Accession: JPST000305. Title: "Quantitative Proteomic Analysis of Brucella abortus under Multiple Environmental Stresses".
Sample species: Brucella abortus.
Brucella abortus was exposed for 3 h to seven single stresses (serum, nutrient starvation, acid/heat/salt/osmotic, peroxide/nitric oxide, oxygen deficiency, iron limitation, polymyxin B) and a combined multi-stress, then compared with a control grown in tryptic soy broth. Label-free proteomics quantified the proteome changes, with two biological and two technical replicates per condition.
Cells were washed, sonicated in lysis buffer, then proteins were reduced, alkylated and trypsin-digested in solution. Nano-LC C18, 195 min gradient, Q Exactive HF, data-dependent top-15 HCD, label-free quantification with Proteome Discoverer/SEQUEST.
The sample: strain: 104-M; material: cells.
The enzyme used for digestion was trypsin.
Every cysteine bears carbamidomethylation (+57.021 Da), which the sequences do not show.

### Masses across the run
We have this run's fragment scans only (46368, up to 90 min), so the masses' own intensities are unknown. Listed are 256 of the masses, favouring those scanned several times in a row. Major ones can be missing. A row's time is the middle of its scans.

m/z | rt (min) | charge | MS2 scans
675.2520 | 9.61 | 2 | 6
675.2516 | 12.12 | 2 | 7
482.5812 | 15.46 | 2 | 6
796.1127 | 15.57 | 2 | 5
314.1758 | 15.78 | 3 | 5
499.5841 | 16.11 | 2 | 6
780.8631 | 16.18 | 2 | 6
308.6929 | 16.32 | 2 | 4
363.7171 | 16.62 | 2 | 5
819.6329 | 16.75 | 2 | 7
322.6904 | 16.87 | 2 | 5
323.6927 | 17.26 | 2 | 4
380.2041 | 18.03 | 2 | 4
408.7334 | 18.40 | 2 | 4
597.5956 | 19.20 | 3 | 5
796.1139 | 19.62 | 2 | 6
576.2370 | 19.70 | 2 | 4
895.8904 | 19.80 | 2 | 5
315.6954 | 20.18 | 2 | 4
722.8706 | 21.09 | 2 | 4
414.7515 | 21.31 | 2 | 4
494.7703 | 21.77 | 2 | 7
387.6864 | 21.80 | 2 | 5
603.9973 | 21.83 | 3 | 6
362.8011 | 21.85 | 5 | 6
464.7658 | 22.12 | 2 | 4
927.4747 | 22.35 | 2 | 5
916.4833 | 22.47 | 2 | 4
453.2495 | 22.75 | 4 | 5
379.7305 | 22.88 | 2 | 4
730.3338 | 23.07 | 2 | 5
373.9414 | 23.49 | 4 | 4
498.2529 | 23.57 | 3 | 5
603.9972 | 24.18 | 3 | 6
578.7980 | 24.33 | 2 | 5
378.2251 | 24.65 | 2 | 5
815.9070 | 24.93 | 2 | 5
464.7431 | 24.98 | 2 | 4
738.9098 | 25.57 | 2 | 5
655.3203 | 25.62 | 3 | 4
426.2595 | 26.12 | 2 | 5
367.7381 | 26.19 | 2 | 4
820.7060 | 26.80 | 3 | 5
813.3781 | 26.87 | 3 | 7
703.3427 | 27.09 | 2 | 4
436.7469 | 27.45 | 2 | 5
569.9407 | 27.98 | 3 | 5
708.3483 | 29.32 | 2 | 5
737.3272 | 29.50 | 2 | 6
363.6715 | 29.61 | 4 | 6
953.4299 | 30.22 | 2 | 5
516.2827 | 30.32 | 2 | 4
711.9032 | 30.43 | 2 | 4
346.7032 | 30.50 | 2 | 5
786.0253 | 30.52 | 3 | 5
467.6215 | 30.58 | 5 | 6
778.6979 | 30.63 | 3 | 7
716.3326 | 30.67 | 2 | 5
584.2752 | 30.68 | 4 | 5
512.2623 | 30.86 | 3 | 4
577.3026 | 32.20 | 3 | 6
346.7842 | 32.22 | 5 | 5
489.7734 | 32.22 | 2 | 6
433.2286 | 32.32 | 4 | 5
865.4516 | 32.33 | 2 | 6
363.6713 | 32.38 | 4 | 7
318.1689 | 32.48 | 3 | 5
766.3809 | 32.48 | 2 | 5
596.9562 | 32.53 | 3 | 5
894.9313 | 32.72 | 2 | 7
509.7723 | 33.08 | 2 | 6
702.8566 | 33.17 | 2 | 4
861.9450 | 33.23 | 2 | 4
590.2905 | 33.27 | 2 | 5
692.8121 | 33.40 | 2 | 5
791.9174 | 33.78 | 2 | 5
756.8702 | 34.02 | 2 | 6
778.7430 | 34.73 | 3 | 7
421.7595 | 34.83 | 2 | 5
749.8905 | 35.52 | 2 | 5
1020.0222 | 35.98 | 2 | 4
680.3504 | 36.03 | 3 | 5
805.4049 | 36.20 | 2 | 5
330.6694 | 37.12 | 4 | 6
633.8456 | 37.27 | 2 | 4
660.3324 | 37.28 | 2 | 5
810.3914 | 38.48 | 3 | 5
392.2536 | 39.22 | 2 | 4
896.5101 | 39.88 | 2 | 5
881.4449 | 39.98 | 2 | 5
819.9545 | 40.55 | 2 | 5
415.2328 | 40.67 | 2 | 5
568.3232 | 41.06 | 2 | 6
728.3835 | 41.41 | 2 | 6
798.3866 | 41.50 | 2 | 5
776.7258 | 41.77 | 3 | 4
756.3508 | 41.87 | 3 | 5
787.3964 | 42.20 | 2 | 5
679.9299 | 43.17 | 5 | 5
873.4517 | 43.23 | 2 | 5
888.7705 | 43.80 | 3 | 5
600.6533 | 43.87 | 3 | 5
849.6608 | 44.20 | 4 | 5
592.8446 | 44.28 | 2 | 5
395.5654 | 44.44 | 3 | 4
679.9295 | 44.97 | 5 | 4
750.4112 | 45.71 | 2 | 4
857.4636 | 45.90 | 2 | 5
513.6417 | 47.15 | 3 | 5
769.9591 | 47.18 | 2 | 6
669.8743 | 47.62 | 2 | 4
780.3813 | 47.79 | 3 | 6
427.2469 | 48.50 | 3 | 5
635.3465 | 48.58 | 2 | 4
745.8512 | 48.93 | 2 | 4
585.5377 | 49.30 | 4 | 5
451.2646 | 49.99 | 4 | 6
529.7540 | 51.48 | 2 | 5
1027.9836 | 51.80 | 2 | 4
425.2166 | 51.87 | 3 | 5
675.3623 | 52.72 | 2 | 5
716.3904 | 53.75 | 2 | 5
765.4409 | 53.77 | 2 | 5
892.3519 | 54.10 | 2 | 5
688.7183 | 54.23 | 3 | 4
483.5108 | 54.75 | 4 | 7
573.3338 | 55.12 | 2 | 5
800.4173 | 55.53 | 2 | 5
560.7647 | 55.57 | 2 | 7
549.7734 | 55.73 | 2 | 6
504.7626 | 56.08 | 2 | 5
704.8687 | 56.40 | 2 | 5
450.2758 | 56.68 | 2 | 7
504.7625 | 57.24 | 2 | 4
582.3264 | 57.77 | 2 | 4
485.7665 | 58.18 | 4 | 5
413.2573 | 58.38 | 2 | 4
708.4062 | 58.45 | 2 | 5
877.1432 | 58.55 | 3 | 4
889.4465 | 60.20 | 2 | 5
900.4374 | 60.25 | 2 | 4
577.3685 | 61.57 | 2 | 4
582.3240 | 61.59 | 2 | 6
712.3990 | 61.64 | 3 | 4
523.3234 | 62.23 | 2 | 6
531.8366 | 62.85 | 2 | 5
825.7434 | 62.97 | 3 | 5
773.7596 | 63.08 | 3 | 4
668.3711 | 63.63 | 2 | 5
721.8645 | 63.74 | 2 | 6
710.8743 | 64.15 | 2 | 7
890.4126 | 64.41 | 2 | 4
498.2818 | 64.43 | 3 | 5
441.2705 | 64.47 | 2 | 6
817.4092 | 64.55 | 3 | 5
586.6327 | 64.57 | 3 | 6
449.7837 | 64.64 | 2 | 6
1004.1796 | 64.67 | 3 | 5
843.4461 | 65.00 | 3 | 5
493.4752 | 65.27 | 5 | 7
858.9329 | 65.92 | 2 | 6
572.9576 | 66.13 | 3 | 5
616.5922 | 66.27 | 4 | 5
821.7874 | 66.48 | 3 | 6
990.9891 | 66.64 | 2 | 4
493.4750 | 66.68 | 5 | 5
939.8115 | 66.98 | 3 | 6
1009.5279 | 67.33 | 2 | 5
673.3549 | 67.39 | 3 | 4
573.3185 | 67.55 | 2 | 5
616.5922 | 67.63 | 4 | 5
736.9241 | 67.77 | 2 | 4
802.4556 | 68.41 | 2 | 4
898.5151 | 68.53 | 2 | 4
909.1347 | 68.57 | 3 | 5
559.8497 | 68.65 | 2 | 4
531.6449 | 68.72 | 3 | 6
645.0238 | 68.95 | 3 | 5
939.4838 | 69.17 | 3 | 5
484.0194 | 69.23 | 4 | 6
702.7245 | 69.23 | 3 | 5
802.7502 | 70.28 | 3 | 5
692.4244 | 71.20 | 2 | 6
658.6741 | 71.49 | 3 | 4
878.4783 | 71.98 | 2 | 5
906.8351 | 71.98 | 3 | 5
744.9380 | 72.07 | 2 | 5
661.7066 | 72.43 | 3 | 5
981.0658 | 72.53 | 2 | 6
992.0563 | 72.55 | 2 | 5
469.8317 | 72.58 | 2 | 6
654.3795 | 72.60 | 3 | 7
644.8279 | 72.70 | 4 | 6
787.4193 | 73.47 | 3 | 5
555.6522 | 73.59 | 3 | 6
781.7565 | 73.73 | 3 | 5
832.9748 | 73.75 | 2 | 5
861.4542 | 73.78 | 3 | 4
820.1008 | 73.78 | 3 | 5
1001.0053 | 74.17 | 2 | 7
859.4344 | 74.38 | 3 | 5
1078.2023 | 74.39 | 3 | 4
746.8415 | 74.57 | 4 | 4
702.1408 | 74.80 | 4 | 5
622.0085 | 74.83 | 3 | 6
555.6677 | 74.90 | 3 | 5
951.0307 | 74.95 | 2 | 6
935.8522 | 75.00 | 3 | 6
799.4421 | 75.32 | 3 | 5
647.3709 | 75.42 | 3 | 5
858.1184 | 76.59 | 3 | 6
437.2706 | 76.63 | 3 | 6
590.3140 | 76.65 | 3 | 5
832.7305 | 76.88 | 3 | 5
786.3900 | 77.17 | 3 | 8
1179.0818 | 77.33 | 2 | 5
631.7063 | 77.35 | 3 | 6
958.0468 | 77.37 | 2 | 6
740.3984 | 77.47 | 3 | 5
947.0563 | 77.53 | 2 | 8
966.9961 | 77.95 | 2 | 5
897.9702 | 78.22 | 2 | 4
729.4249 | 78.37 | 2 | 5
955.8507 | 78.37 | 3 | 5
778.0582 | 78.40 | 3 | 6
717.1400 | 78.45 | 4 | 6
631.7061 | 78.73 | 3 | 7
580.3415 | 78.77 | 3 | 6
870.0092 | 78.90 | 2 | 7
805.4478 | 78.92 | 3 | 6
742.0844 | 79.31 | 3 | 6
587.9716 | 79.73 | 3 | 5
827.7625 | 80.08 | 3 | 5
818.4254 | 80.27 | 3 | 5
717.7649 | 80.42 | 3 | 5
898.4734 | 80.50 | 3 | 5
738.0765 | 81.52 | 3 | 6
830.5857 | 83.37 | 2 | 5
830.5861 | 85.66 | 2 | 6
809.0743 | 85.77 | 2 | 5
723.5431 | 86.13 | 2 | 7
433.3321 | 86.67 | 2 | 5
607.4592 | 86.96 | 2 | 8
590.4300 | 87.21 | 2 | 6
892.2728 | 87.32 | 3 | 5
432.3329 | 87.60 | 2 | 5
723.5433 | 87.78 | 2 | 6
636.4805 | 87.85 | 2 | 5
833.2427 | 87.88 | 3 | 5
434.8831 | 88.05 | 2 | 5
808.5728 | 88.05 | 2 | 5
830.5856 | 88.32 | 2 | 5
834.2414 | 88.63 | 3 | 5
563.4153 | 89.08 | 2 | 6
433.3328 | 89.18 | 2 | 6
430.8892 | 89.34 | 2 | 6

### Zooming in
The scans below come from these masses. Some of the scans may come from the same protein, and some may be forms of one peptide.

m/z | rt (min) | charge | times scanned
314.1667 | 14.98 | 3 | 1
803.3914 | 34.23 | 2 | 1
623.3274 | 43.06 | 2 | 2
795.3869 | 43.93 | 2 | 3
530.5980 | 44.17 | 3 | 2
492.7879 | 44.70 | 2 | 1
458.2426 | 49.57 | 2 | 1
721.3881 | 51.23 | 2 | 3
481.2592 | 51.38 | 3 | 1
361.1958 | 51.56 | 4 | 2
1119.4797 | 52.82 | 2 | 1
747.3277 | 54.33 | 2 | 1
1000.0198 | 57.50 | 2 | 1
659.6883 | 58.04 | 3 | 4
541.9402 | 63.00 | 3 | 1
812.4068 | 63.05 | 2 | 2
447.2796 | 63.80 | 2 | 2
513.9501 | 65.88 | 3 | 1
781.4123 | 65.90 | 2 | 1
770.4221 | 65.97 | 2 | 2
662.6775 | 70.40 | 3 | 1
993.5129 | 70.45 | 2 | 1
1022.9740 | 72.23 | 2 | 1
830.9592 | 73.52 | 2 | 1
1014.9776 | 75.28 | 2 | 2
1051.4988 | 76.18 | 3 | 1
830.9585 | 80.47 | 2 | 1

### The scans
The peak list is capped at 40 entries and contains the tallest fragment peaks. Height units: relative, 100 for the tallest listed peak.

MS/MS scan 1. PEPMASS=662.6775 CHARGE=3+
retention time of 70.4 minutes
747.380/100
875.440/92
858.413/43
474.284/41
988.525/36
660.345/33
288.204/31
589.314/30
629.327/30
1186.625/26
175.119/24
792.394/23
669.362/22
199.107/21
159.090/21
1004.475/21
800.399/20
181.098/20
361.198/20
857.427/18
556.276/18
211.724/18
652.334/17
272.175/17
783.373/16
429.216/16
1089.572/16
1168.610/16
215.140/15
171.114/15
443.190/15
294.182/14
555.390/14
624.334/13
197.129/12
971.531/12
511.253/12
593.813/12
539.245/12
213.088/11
Fragment annotation: imm. W (159.090) | internal-PT-CO (171.114) | y1 (175.119) | internal-PT-H2O (181.098) | internal-TI-H2O (197.129) | internal-PT (199.107) | internal-TI (215.140) | y2 (361.198) | y7-H2O++ (429.216) | b5 (443.190) | y3 (474.284) | b6-NH3 (539.245) | b6 (556.276) | y4 (589.314) | y10++ (593.813) | b7-NH3 (652.334) | y5 (660.345) | b7 (669.362) | y6 (747.380) | b8-NH3 (783.373) | b8 (800.399) | y7-H2O (857.427) | y7-NH3 (858.413) | y7 (875.440) | y8 (988.525) | y9 (1089.572) | y10-H2O (1168.610) | y10 (1186.625)
First choice: AGANEILMPTIQSADLWR
ID confidence: confident, 99%
Competing matches: -

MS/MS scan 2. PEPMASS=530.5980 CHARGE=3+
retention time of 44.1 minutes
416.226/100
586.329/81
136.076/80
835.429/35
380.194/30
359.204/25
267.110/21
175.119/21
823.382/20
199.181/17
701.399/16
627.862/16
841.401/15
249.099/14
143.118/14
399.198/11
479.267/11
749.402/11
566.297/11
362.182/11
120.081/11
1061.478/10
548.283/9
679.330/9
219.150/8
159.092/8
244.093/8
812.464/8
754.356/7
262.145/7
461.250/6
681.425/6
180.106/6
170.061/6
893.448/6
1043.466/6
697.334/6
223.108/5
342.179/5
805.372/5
Fragment annotation: imm. Y (136.076) | y1 (175.119) | y3++ (180.106) | b2-H2O (249.099) | b2 (267.110) | y3-NH3 (342.179) | y3 (359.204) | b3-H2O (362.182) | b3 (380.194) | y4-NH3 (399.198) | y4 (416.226) | b4-H2O (461.250) | b4 (479.267) | b5-H2O (548.283) | b5 (566.297) | y6 (586.329) | b6-H2O (679.330) | b6 (697.334) | y7 (749.402) | b7 (754.356) | b8-H2O (823.382) | b8 (841.401) | y9 (893.448) | b10-H2O (1043.466) | b10 (1061.478)
First choice: EHLVSMGSYGIGPSR
ID confidence: confident, 99%
Competing matches: -

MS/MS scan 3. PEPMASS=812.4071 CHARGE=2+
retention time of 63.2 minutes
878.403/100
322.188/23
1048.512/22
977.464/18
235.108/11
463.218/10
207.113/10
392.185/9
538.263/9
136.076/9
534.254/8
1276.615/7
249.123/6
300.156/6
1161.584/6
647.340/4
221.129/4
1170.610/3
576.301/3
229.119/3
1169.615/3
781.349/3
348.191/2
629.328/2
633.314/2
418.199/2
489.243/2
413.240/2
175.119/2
Fragment annotation: imm. Y (136.076) | y1 (175.119) | a2 (207.113) | internal-LD (229.119) | b2 (235.108) | internal-DLA (300.156) | y2 (322.188) | b3 (348.191) | internal-YLD (392.185) | internal-LDLA (413.240) | b4 (463.218) | y9++ (489.243) | y4 (538.263) | b5 (576.301) | b6-H2O (629.328) | b6 (647.340) | y7 (781.349) | y8 (878.403) | y9 (977.464) | y10 (1048.512) | y11 (1161.584) | y12 (1276.615)
First choice: AYLDLAVPGADTDFR
ID confidence: confident, 99%
Competing matches: -

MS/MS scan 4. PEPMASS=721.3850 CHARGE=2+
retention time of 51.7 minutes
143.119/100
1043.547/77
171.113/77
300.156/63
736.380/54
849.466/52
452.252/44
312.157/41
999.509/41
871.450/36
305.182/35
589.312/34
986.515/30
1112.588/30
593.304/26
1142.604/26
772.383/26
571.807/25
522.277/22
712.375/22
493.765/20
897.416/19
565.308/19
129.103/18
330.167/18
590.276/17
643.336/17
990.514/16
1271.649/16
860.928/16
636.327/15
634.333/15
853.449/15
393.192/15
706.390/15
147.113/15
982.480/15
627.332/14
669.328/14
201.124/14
Fragment annotation: y1-H2O (129.103) | a2 (143.119) | y1 (147.113) | b2 (171.113) | b3 (300.156) | y3 (305.182) | y4 (452.252) | y8++ (493.765) | y9++ (522.277) | a6 (565.308) | y10++ (571.807) | y5 (589.312) | b6 (593.304) | y11-H2O++ (627.332) | y11++ (636.327) | b7 (706.390) | precursor-H2O++ (712.375) | y6 (736.380) | y7 (849.466) | b8 (853.449) | y8 (986.515) | b9 (990.514) | y9 (1043.547) | y10 (1142.604) | y11 (1271.649)
First choice: GIEVGHIFHFGTK
ID confidence: confident, 99%
Competing matches: -

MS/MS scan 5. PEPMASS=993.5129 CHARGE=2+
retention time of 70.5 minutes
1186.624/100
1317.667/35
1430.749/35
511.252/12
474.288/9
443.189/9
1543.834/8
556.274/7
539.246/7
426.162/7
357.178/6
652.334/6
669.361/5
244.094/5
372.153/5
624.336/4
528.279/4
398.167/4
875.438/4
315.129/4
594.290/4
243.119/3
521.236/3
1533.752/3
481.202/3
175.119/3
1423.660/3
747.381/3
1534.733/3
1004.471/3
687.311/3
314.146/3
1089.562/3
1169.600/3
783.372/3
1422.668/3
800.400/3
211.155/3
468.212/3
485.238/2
The same neutral mass as scan 1, in a different charge state and at about the same time. The peaks in common include that scan's b7, b8, y1, y3, y6, y7, y9 and y10.
Fragment annotation: y1 (175.119) | internal-NE (244.094) | b4 (314.146) | internal-ANE (315.129) | internal-NEI (357.178) | internal-GANE (372.153) | b5-NH3 (426.162) | b5 (443.189) | y3 (474.288) | a6 (528.279) | b6-NH3 (539.246) | b6 (556.274) | b7-NH3 (652.334) | b7 (669.361) | y6 (747.381) | b8-NH3 (783.372) | b8 (800.400) | y7 (875.438) | y9 (1089.562) | y10-NH3 (1169.600) | y10 (1186.624) | y11 (1317.667) | y12 (1430.749) | y13 (1543.834)
First choice: AGANEILMPTIQSADLWR
ID confidence: confident, 99%
Competing matches: -

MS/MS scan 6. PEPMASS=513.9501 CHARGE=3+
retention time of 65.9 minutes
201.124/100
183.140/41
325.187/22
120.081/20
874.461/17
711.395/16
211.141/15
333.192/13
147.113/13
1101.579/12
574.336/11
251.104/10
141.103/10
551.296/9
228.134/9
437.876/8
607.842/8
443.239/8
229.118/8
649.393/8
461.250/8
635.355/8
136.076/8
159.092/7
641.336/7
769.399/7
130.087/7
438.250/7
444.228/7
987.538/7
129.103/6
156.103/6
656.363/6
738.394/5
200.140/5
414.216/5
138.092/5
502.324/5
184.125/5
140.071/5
Fragment annotation: y1-H2O (129.103) | y1-NH3 (130.087) | imm. Y (136.076) | y1 (147.113) | imm. W (159.092) | internal-LN-CO (200.140) | a2 (201.124) | internal-LN (228.134) | b2 (229.118) | internal-PLN (325.187) | y2 (333.192) | internal-LYH (414.216) | y3-H2O (443.239) | y3-NH3 (444.228) | y3 (461.250) | y8++ (551.296) | y4 (574.336) | y9++ (607.842) | y10++ (656.363) | y5 (711.395) | internal-PLNLYH (738.394) | y6 (874.461) | y7 (987.538) | y8 (1101.579)
First choice: DLPLNLYHIQWK
ID confidence: confident, 99%
Competing matches: -

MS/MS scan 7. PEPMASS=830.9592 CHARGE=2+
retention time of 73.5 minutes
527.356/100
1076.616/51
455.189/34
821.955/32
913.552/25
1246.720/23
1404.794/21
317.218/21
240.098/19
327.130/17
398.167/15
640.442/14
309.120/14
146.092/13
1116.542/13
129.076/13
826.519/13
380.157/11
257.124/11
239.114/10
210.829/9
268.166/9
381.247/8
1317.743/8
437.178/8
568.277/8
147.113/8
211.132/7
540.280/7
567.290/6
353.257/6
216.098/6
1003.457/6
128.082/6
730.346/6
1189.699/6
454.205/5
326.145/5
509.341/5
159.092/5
Fragment annotation: y1 (147.113) | imm. W (159.092) | internal-QS (216.098) | b2-H2O (239.114) | b2-NH3 (240.098) | b2 (257.124) | internal-PIG (268.166) | y3 (317.218) | b3-H2O (326.145) | b3-NH3 (327.130) | internal-LPIG (381.247) | b4-NH3 (398.167) | b5-H2O (454.205) | b5-NH3 (455.189) | y5 (527.356) | b6-H2O (567.290) | b6-NH3 (568.277) | y6 (640.442) | b7-H2O (730.346) | precursor-H2O++ (821.955) | y7 (826.519) | y8 (913.552) | b9-H2O (1003.457) | y9 (1076.616) | b10-H2O (1116.542) | y10 (1189.699) | y11 (1246.720) | y13 (1404.794)
First choice: QQSAGIYSWLPIGLK
ID confidence: confident, 99%
Competing matches: -

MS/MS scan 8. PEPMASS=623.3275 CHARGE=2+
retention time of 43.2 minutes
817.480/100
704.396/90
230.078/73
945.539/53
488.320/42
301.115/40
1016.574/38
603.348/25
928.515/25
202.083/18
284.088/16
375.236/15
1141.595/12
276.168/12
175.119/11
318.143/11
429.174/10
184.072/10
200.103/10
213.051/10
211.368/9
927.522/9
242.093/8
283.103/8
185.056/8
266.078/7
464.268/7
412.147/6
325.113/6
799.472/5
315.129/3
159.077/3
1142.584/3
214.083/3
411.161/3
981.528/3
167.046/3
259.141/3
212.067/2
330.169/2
Fragment annotation: y1 (175.119) | internal-AQ (200.103) | a2 (202.083) | b2-H2O (212.067) | b2-NH3 (213.051) | b2 (230.078) | y2-NH3 (259.141) | y2 (276.168) | b3-H2O (283.103) | b3-NH3 (284.088) | b3 (301.115) | internal-DAQ (315.129) | internal-LTD (330.169) | y3 (375.236) | b4-H2O (411.161) | b4-NH3 (412.147) | b4 (429.174) | y8-H2O++ (464.268) | y4 (488.320) | y5 (603.348) | y6 (704.396) | y7-H2O (799.472) | y7 (817.480) | y8-H2O (927.522) | y8-NH3 (928.515) | y8 (945.539) | y9 (1016.574)
First choice: NDAQLTDIVTR
ID confidence: confident, 99%
Competing matches: -

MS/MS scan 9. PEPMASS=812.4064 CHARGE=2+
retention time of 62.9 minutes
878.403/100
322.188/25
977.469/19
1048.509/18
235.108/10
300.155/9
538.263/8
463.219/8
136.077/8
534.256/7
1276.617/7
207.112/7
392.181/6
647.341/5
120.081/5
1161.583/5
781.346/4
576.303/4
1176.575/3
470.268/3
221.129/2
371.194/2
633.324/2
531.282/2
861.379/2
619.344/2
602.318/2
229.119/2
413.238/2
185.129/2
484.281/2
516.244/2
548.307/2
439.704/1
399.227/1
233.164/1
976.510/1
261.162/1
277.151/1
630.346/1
Same precursor as scan 3 and at about the same time. Shared peaks include scan 3's y2, y4, y7, y8, y9, y10, y11 and y12.
Fragment annotation: imm. F (120.081) | imm. Y (136.077) | internal-LA (185.129) | a2 (207.112) | internal-LD (229.119) | b2 (235.108) | internal-DLA (300.155) | y2 (322.188) | internal-YLD (392.181) | internal-DLAV (399.227) | internal-LDLA (413.238) | y8++ (439.704) | b4 (463.219) | y10-NH3++ (516.244) | y4 (538.263) | a5 (548.307) | b5 (576.303) | a6 (619.344) | b6 (647.341) | y7 (781.346) | y8-NH3 (861.379) | y8 (878.403) | y9 (977.469) | y10 (1048.509) | y11 (1161.583) | y12 (1276.617)
First choice: AYLDLAVPGADTDFR
ID confidence: confident, 99%
Competing matches: -

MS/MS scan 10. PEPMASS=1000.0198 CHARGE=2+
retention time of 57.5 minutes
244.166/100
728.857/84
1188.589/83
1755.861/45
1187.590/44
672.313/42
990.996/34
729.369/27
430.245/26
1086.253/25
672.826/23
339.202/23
Fragment annotation: y2 (244.166) | y3 (430.245) | b14++ (672.313) | b15++ (728.857) | b17 (1755.861)
First choice: LVAAAIEASHDDAGIIWPK + a sodium ion in place of a proton (+21.982 Da) (site open)
ID confidence: possible, 40%
Competing matches: -

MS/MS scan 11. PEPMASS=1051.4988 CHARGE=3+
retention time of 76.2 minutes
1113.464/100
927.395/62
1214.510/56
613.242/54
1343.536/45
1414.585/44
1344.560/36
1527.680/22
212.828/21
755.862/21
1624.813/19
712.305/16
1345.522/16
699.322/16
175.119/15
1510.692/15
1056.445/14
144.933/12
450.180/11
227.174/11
Fragment annotation: y1 (175.119) | internal-II (227.174) | y3 (450.180) | y4 (613.242) | b14++ (699.322) | y5 (712.305) | b15++ (755.862) | y7 (927.395) | y8 (1056.445) | y9 (1113.464) | y10 (1214.510) | y11 (1343.536) | y12 (1414.585) | b15 (1510.692) | y13 (1527.680)
First choice: ADTGPIGGDLSHEFIILAETGESQVYCDR as its M+2 isotope
ID confidence: probable, 90%
Competing matches: -

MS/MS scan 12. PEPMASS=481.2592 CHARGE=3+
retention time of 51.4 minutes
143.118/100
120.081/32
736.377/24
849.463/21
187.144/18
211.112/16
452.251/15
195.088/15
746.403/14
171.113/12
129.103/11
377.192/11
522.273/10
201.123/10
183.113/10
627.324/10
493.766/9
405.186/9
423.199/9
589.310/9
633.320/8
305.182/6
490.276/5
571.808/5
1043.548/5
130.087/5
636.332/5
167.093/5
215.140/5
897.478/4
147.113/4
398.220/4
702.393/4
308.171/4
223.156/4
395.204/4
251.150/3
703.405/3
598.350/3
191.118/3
Same neutral mass as scan 4, at another charge and at about the same time. The peaks in common include scan 4's y5, y6, y7, y8++, y9, y9++, y10++ and y11++.
Fragment annotation: imm. F (120.081) | y1-H2O (129.103) | y1-NH3 (130.087) | a2 (143.118) | y1 (147.113) | internal-GH-CO (167.093) | b2 (171.113) | internal-GH (195.088) | internal-HI-CO (223.156) | internal-HI (251.150) | y3 (305.182) | internal-GHI (308.171) | internal-HIF (398.220) | internal-EVGH (423.199) | y4 (452.251) | y8++ (493.766) | y9++ (522.273) | y10++ (571.808) | y5 (589.310) | y11-H2O++ (627.324) | y11++ (636.332) | y6 (736.377) | y7 (849.463) | y9 (1043.548)
First choice: GIEVGHIFHFGTK
ID confidence: confident, 99%
Competing matches: -

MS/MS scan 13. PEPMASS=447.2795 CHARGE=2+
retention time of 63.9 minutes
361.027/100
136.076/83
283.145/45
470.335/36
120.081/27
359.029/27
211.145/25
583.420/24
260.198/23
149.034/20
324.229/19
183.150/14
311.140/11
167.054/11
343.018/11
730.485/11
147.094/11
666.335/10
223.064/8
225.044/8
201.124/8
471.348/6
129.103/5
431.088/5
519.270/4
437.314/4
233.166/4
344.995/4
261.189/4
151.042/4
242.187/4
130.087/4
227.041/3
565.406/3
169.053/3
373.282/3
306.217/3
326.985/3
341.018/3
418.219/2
Fragment annotation: imm. F (120.081) | y1-H2O (129.103) | y1-NH3 (130.087) | imm. Y (136.076) | internal-LP-CO (183.150) | internal-LP (211.145) | y2-H2O (242.187) | y2 (260.198) | a2 (283.145) | b2 (311.140) | internal-LPI (324.229) | y3 (373.282) | internal-LPIL (437.314) | y4 (470.335) | y5 (583.420) | y6 (730.485)
First choice: YFLPILK
ID confidence: confident, 99%
Competing matches: -

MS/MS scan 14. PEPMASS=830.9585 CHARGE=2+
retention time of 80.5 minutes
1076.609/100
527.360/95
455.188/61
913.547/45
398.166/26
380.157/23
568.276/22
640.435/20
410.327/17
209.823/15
Same precursor as scan 7, but 7 min later. Recurring here: that scan's y5, y6, y8 and y9.
Fragment annotation: b4-NH3 (398.166) | b5-NH3 (455.188) | y5 (527.360) | b6-NH3 (568.276) | y6 (640.435) | y8 (913.547) | y9 (1076.609)
First choice: QQSAGIYSWLPIGLK
ID confidence: probable, 90%
Competing matches: -

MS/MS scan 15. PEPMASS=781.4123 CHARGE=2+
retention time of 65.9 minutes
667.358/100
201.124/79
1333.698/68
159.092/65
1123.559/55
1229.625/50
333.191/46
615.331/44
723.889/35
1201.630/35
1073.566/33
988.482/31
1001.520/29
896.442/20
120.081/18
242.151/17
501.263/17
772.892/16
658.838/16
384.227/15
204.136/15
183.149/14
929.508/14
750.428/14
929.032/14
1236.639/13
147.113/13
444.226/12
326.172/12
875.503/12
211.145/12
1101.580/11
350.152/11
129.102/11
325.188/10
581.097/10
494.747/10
Fragment annotation: none
First choice: not identified

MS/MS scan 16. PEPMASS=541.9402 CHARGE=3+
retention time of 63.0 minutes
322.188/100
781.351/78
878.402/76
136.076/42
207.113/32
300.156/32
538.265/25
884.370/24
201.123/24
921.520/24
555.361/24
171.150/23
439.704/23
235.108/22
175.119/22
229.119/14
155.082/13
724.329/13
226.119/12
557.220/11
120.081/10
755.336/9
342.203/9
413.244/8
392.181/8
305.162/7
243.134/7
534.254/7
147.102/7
Same neutral mass as scan 9, in a different charge state and at about the same time. Shared peaks include scan 9's b2, y2, y4, y7, y8 and y8++.
Fragment annotation: imm. F (120.081) | imm. Y (136.076) | internal-PG (155.082) | y1 (175.119) | internal-LD-CO (201.123) | a2 (207.113) | internal-PGA (226.119) | internal-LD (229.119) | b2 (235.108) | internal-DLA (300.156) | y2-NH3 (305.162) | y2 (322.188) | internal-LDL (342.203) | internal-YLD (392.181) | internal-LDLA (413.244) | y8++ (439.704) | y4 (538.265) | internal-PGADTD (557.220) | y6 (724.329) | y7 (781.351) | y8 (878.402)
First choice: AYLDLAVPGADTDFR
ID confidence: confident, 99%
Competing matches: -

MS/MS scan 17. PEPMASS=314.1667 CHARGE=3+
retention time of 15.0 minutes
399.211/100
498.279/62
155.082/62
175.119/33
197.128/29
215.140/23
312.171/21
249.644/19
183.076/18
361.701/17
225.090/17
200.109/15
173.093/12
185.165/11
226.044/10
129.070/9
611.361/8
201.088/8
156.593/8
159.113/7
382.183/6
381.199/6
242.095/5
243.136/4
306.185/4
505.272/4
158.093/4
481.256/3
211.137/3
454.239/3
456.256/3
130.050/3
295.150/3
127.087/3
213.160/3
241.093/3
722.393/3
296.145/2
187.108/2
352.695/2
Fragment annotation: y2++ (156.593) | y1-NH3 (158.093) | internal-VS-CO (159.113) | a2 (173.093) | y1 (175.119) | b2-H2O (183.076) | internal-IV-CO (185.165) | internal-VS (187.108) | y3++ (200.109) | b2 (201.088) | internal-IV (213.160) | internal-EI-CO (215.140) | internal-EI (243.136) | y4++ (249.644) | y2-NH3 (295.150) | y5++ (306.185) | y6-H2O++ (361.701) | y3-H2O (381.199) | y3-NH3 (382.183) | y3 (399.211) | y4-NH3 (481.256) | y4 (498.279) | y5 (611.361) | y6-H2O (722.393)
First choice: EAEIVSHR
ID confidence: confident, 99%
Competing matches: -

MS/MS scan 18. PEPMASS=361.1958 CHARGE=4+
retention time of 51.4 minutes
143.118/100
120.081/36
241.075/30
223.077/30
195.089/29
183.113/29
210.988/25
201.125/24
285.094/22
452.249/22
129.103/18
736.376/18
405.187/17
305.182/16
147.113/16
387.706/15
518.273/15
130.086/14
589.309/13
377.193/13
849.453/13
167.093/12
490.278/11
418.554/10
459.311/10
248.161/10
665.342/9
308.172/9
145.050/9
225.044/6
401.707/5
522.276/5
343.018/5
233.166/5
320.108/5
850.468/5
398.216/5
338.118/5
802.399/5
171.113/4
The same neutral mass as scan 4, in a different charge state and at about the same time. Shared peaks include scan 4's b2, y1, y3, y4, y5, y6, y7 and y9++.
Fragment annotation: imm. F (120.081) | y1-H2O (129.103) | y1-NH3 (130.086) | a2 (143.118) | y1 (147.113) | internal-GH-CO (167.093) | b2 (171.113) | internal-GH (195.089) | y2 (248.161) | y3 (305.182) | internal-GHI (308.172) | internal-HIF (398.216) | y4 (452.249) | y9++ (522.276) | y5 (589.309) | y6 (736.376) | y7 (849.453)
First choice: GIEVGHIFHFGTK
ID confidence: confident, 99%
Competing matches: -

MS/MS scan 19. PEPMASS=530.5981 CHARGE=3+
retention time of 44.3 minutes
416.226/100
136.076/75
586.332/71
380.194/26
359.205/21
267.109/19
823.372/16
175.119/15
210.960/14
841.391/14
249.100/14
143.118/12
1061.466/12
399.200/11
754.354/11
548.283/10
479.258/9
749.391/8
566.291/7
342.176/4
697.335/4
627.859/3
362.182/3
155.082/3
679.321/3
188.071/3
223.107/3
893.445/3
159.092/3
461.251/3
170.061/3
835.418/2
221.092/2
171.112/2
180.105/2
The same precursor as scan 2 and at about the same time. Shared peaks include that scan's b10, y1, y3, y3++, y4, y6, y7 and y9.
Fragment annotation: imm. Y (136.076) | internal-GI-CO (143.118) | internal-GP (155.082) | internal-GI (171.112) | y1 (175.119) | y3++ (180.105) | internal-YG (221.092) | b2-H2O (249.100) | b2 (267.109) | y3-NH3 (342.176) | y3 (359.205) | b3-H2O (362.182) | b3 (380.194) | y4-NH3 (399.200) | y4 (416.226) | b4-H2O (461.251) | b4 (479.258) | b5-H2O (548.283) | b5 (566.291) | y6 (586.332) | b6-H2O (679.321) | b6 (697.335) | y7 (749.391) | b7 (754.354) | b8-H2O (823.372) | b8 (841.391) | y9 (893.445) | b10 (1061.466)
First choice: EHLVSMGSYGIGPSR
ID confidence: confident, 99%
Competing matches: -

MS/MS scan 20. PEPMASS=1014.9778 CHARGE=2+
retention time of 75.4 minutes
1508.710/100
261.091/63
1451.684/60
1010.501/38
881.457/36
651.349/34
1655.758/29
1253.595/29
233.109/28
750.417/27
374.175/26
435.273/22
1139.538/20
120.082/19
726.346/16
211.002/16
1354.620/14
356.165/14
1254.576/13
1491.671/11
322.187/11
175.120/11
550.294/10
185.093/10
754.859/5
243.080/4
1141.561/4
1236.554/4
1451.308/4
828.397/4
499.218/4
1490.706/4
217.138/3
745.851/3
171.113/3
Fragment annotation: imm. F (120.082) | y1 (175.120) | b2-H2O (243.080) | b2 (261.091) | y2 (322.187) | b3-H2O (356.165) | b3 (374.175) | y3 (435.273) | y4 (550.294) | y5 (651.349) | y12++ (726.346) | y13-H2O++ (745.851) | y6 (750.417) | y13++ (754.859) | y14++ (828.397) | y7 (881.457) | y8 (1010.501) | y9 (1139.538) | y10-NH3 (1236.554) | y10 (1253.595) | y11 (1354.620) | y12 (1451.684) | y13-H2O (1490.706) | y13-NH3 (1491.671) | y13 (1508.710) | y14 (1655.758)
First choice: EMLFGPTNEEMVTDIFR
ID confidence: confident, 99%
Competing matches: -

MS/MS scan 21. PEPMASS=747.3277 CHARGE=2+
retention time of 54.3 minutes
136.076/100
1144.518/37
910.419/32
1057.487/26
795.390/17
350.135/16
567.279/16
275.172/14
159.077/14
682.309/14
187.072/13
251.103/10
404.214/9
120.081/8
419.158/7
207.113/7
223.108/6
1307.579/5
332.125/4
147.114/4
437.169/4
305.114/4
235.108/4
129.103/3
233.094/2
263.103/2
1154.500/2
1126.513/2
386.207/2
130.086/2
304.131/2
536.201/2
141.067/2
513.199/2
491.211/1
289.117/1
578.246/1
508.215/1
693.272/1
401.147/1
Fragment annotation: imm. F (120.081) | y1-H2O (129.103) | y1-NH3 (130.086) | imm. Y (136.076) | y1 (147.114) | a2 (159.077) | b2 (187.072) | internal-AY-CO (207.113) | internal-YS-CO (223.108) | internal-YS-H2O (233.094) | internal-AY (235.108) | internal-YS (251.103) | internal-FD (263.103) | y3 (275.172) | b3-H2O (332.125) | b3 (350.135) | y4-H2O (386.207) | y4 (404.214) | b4-H2O (419.158) | b4 (437.169) | internal-FDLD (491.211) | internal-YSFD (513.199) | y5 (567.279) | y6 (682.309) | y7 (795.390) | y8 (910.419) | y9 (1057.487) | y10-H2O (1126.513) | y10 (1144.518) | y11 (1307.579)
First choice: DAYSFDLDYEGAK
ID confidence: confident, 99%
Competing matches: -

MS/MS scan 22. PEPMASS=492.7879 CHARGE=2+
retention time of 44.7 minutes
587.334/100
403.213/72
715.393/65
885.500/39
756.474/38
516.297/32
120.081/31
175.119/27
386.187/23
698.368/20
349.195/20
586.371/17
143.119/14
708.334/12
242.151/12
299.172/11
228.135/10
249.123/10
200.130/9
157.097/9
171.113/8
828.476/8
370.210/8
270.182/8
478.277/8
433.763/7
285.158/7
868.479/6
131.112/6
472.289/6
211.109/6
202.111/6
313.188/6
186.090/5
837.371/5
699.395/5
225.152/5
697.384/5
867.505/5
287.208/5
Fragment annotation: internal-GL-CO (143.119) | b2 (157.097) | internal-GL (171.113) | y1 (175.119) | internal-LQ (242.151) | b3 (270.182) | internal-GLQ (299.172) | internal-LQA (313.188) | internal-GLQA (370.210) | y3-NH3 (386.187) | y3 (403.213) | y4 (516.297) | y5 (587.334) | y6-NH3 (698.368) | y6 (715.393) | y7 (828.476) | y8-NH3 (868.479) | y8 (885.500)
First choice: VGLQAIPMR
ID confidence: confident, 99%
Competing matches: -

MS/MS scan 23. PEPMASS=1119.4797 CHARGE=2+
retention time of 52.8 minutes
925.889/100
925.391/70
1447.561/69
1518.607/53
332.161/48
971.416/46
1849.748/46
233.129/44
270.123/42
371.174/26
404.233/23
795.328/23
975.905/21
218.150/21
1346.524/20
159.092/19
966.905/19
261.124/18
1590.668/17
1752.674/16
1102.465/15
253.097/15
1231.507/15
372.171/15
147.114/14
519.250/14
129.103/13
Fragment annotation: y1-H2O (129.103) | y1 (147.114) | imm. W (159.092) | y2 (218.150) | internal-PY-CO (233.129) | internal-PY (261.124) | b2-H2O (270.123) | internal-PYA (332.161) | b3-H2O (371.174) | y3 (404.233) | y4 (519.250) | y14++ (795.328) | y16++ (925.391) | y16++ M+1 (925.889) | y17-H2O++ (966.905) | y8 (971.416) | y17++ (975.905) | y9 (1102.465) | y10 (1231.507) | y11 (1346.524) | y12 (1447.561) | y13 (1518.607) | y16 (1849.748)
First choice: WTTPYAATDEMHDEADWAK
ID confidence: confident, 99%
Competing matches: -

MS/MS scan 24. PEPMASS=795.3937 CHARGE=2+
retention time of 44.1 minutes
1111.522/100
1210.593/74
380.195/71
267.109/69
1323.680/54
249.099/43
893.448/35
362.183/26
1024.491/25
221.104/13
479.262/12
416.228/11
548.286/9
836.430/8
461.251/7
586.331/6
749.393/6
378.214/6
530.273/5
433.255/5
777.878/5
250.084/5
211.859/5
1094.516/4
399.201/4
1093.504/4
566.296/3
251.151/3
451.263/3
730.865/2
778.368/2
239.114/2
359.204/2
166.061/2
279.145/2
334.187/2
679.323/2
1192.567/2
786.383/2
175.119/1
The same neutral mass as scan 19, in a different charge state and at about the same time. Recurring here: scan 19's b4, b5, y1, y3, y4, y6, y7 and y9.
Fragment annotation: y1 (175.119) | a2 (239.114) | b2-H2O (249.099) | internal-HL (251.151) | b2 (267.109) | y3 (359.204) | b3-H2O (362.183) | b3 (380.195) | y4-NH3 (399.201) | y4 (416.228) | b4-H2O (461.251) | b4 (479.262) | b5-H2O (548.286) | b5 (566.296) | y6 (586.331) | b6-H2O (679.323) | y14++ (730.865) | y7 (749.393) | precursor-H2O++ (786.383) | y8 (836.430) | y9 (893.448) | y10 (1024.491) | y11-H2O (1093.504) | y11-H2O M+1 (1094.516) | y11 (1111.522) | y12-H2O (1192.567) | y12 (1210.593) | y13 (1323.680)
First choice: EHLVSMGSYGIGPSR
ID confidence: confident, 99%
Competing matches: -

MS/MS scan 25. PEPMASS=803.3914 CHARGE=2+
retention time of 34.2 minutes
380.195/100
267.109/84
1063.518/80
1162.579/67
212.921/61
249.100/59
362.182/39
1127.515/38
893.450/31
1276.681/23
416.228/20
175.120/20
Relative to scan 24, the neutral mass is about 16.00 Da heavier. The peaks in common include scan 24's b2, b3, y1, y4 and y9. Moved by the same mass: that scan's y11 to 1127.515.
Fragment annotation: y1 (175.120) | b2-H2O (249.100) | b2 (267.109) | b3-H2O (362.182) | b3 (380.195) | y4 (416.228) | y9 (893.450) | y11-CH4SO (1063.518) | y11 (1127.515)
First choice: EHLVSM(ox)GSYGIGPSR
ID confidence: probable, 90%
Competing matches: -

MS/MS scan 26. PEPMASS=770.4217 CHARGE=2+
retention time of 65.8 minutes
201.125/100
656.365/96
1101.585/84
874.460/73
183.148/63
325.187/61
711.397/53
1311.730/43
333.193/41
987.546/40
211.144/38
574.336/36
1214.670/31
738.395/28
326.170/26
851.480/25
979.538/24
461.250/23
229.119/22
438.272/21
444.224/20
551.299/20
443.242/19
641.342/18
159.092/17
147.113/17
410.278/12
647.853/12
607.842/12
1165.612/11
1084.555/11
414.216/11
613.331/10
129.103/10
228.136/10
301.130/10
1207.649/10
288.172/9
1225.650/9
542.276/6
Same neutral mass as scan 6, in a different charge state and at about the same time. The peaks in common include that scan's y4, y5, y6, y7, y8, y8++, y9++ and y10++.
Fragment annotation: y1-H2O (129.103) | y1 (147.113) | imm. W (159.092) | internal-LP-CO (183.148) | a2 (201.125) | internal-LP (211.144) | internal-LN (228.136) | b2 (229.119) | internal-YH (301.130) | internal-PLN (325.187) | b3 (326.170) | y2 (333.193) | internal-LYH (414.216) | internal-LPLN (438.272) | y3-H2O (443.242) | y3-NH3 (444.224) | y3 (461.250) | internal-YHIQ (542.276) | y8++ (551.299) | y4 (574.336) | y9++ (607.842) | y10-NH3++ (647.853) | y10++ (656.365) | y5 (711.397) | internal-PLNLYH (738.395) | y6 (874.460) | y7 (987.546) | y8-NH3 (1084.555) | y8 (1101.585) | b10 (1207.649) | y9 (1214.670) | y10 (1311.730)
First choice: DLPLNLYHIQWK
ID confidence: confident, 99%
Competing matches: -

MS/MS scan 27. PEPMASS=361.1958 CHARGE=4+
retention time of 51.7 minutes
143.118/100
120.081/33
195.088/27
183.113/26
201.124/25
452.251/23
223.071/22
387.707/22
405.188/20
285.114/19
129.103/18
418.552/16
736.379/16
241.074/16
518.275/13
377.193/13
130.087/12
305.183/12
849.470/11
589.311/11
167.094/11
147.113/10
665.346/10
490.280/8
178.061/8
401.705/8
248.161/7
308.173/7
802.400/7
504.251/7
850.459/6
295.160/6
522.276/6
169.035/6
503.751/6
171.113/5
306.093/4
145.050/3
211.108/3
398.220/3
Same precursor as scan 18 and at about the same time. The peaks in common include that scan's y1, y2, y3, y4, y5, y6, y7 and y9++.
Fragment annotation: imm. F (120.081) | y1-H2O (129.103) | y1-NH3 (130.087) | a2 (143.118) | y1 (147.113) | internal-GH-CO (167.094) | b2 (171.113) | internal-GH (195.088) | y2 (248.161) | y5++ (295.160) | y3 (305.183) | internal-GHI (308.173) | internal-HIF (398.220) | y4 (452.251) | y9++ (522.276) | y5 (589.311) | y6 (736.379) | y7 (849.470)
First choice: GIEVGHIFHFGTK
ID confidence: confident, 99%
Competing matches: -

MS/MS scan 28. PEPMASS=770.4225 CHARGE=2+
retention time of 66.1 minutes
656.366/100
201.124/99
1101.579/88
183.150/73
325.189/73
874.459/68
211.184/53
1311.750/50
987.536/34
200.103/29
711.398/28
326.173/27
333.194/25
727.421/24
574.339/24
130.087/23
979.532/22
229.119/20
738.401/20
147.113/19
Same precursor as scan 26 and at about the same time. Shared peaks include that scan's y1, y2, y4, y5, y6, y7, y8 and y10++.
Fragment annotation: y1-NH3 (130.087) | y1 (147.113) | a2 (201.124) | b2 (229.119) | internal-PLN (325.189) | b3 (326.173) | y2 (333.194) | y4 (574.339) | y10++ (656.366) | y5 (711.398) | internal-PLNLYH (738.401) | y6 (874.459) | y7 (987.536) | y8 (1101.579)
First choice: DLPLNLYHIQWK
ID confidence: confident, 99%
Competing matches: -

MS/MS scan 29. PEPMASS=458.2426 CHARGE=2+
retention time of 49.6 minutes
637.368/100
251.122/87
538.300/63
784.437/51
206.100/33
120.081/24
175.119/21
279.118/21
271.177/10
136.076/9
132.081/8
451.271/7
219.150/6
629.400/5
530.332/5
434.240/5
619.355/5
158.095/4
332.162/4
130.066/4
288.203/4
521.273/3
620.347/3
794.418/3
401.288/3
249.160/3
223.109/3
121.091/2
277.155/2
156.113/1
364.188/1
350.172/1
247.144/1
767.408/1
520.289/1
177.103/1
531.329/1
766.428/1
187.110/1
Fragment annotation: imm. F (120.081) | imm. Y (136.076) | y1-NH3 (158.095) | y1 (175.119) | internal-VS (187.110) | internal-FV-CO (219.150) | internal-FV (247.144) | internal-YL-CO (249.160) | a2 (251.122) | y2-NH3 (271.177) | internal-YL (277.155) | b2 (279.118) | y2 (288.203) | internal-VSY-H2O (332.162) | internal-VSY (350.172) | internal-SYL (364.188) | y3-NH3 (434.240) | y3 (451.271) | y4-H2O (520.289) | y4-NH3 (521.273) | y4 (538.300) | y5-H2O (619.355) | y5-NH3 (620.347) | y5 (637.368) | y6-H2O (766.428) | y6-NH3 (767.408) | y6 (784.437)
First choice: MFVSYLR
ID confidence: confident, 99%
Competing matches: -

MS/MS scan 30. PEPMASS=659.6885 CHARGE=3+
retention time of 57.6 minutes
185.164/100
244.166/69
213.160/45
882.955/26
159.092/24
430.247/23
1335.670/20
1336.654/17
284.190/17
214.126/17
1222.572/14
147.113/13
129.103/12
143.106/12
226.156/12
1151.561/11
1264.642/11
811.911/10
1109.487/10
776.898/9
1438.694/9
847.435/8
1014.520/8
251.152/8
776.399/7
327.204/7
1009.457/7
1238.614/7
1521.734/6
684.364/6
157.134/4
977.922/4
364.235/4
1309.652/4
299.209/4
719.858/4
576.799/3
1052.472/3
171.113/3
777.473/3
Fragment annotation: y1-H2O (129.103) | y1 (147.113) | imm. W (159.092) | internal-VA (171.113) | a2 (185.164) | b2 (213.160) | y2-H2O (226.156) | y2 (244.166) | internal-AAAI (327.204) | y3 (430.247) | y13++ (719.858) | y14++ (776.399) | y14++ M+1 (776.898) | y15++ (811.911) | y16++ (847.435) | y17++ (882.955) | y9 (1014.520) | y11 (1238.614) | b13 (1264.642) | y12 (1309.652) | y13 (1438.694)
First choice: LVAAAIEASHDDAGIIWPK
ID confidence: confident, 99%
Competing matches: -

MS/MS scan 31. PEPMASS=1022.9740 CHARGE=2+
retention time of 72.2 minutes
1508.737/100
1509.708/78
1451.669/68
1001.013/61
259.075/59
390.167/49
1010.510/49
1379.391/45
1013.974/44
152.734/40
Relative to scan 20, the neutral mass is about 15.99 Da heavier. Recurring here: that scan's y8 and y12. Shifted by that mass: that scan's b3 to 390.167.
Fragment annotation: b2-H2O (259.075) | b3 (390.167) | y8 (1010.510) | precursor-H2O++ (1013.974) | y12 (1451.669)
First choice: EM(ox)LFGPTNEEMVTDIFR
ID confidence: possible, 60%
Competing matches: -

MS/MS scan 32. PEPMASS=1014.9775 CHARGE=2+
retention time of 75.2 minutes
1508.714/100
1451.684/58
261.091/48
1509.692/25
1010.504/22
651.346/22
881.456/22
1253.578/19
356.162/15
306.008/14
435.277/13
Same precursor as scan 20 and at about the same time. Recurring here: that scan's b2, y3, y5, y7, y8, y10, y12 and y13.
Fragment annotation: b2 (261.091) | b3-H2O (356.162) | y3 (435.277) | y5 (651.346) | y7 (881.456) | y8 (1010.504) | y10 (1253.578) | y12 (1451.684) | y13 (1508.714)
First choice: EMLFGPTNEEMVTDIFR
ID confidence: confident, 99%
Competing matches: -

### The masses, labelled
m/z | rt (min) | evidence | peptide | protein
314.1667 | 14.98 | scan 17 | EAEIVSHR | proS
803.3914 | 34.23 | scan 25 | EHLVSM(ox)GSYGIGPSR | proS
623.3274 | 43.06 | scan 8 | NDAQLTDIVTR | proS
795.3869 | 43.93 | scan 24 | EHLVSMGSYGIGPSR | proS
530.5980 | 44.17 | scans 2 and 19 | EHLVSMGSYGIGPSR | proS
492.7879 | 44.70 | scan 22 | VGLQAIPMR | proS
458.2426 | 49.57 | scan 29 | MFVSYLR | proS
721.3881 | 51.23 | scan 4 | GIEVGHIFHFGTK | proS
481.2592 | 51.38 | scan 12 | GIEVGHIFHFGTK | proS
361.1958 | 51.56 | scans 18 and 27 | GIEVGHIFHFGTK | proS
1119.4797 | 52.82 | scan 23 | WTTPYAATDEMHDEADWAK | proS
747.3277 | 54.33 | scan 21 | DAYSFDLDYEGAK | proS
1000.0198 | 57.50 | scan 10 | LVAAAIEASHDDAGIIWPK, carrying a sodium ion in place of a proton (+21.982 Da) at an undetermined site (only a guess) | proS, if the peptide is right
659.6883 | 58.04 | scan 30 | LVAAAIEASHDDAGIIWPK | proS
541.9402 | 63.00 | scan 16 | AYLDLAVPGADTDFR | proS
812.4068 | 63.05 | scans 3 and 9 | AYLDLAVPGADTDFR | proS
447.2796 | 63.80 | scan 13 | YFLPILK | proS
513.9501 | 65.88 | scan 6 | DLPLNLYHIQWK | proS
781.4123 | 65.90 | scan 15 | unlabelled | -
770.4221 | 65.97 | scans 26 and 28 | DLPLNLYHIQWK | proS
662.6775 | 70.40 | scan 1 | AGANEILMPTIQSADLWR | proS
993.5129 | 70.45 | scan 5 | AGANEILMPTIQSADLWR | proS
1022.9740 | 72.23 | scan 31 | EM(ox)LFGPTNEEMVTDIFR (uncertain) | proS, if the peptide is right
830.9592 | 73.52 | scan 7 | QQSAGIYSWLPIGLK | proS
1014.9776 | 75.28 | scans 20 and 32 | EMLFGPTNEEMVTDIFR | proS
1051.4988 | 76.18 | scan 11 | ADTGPIGGDLSHEFIILAETGESQVYCDR as its M+2 isotope | proS
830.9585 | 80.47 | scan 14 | QQSAGIYSWLPIGLK | proS

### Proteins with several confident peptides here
- Scans 1, 2, 3, 4, 5, 6, 7, 8, 9, 11, 12, 13, 14, 16, 17, 18, 19, 20, 21, 22, 23, 24, 25, 26, 27, 28, 29, 30 and 32: 16 peptides of Proline--tRNA ligase (proS, Q57DT1). These scans cover residues 6-12, 17-24, 34-48, 64-81, 103-119, 127-138, 159-171, 177-183, 188-270, 281-293 and 309-342 of its 442 residues. Scans 10 and 31 may belong here too.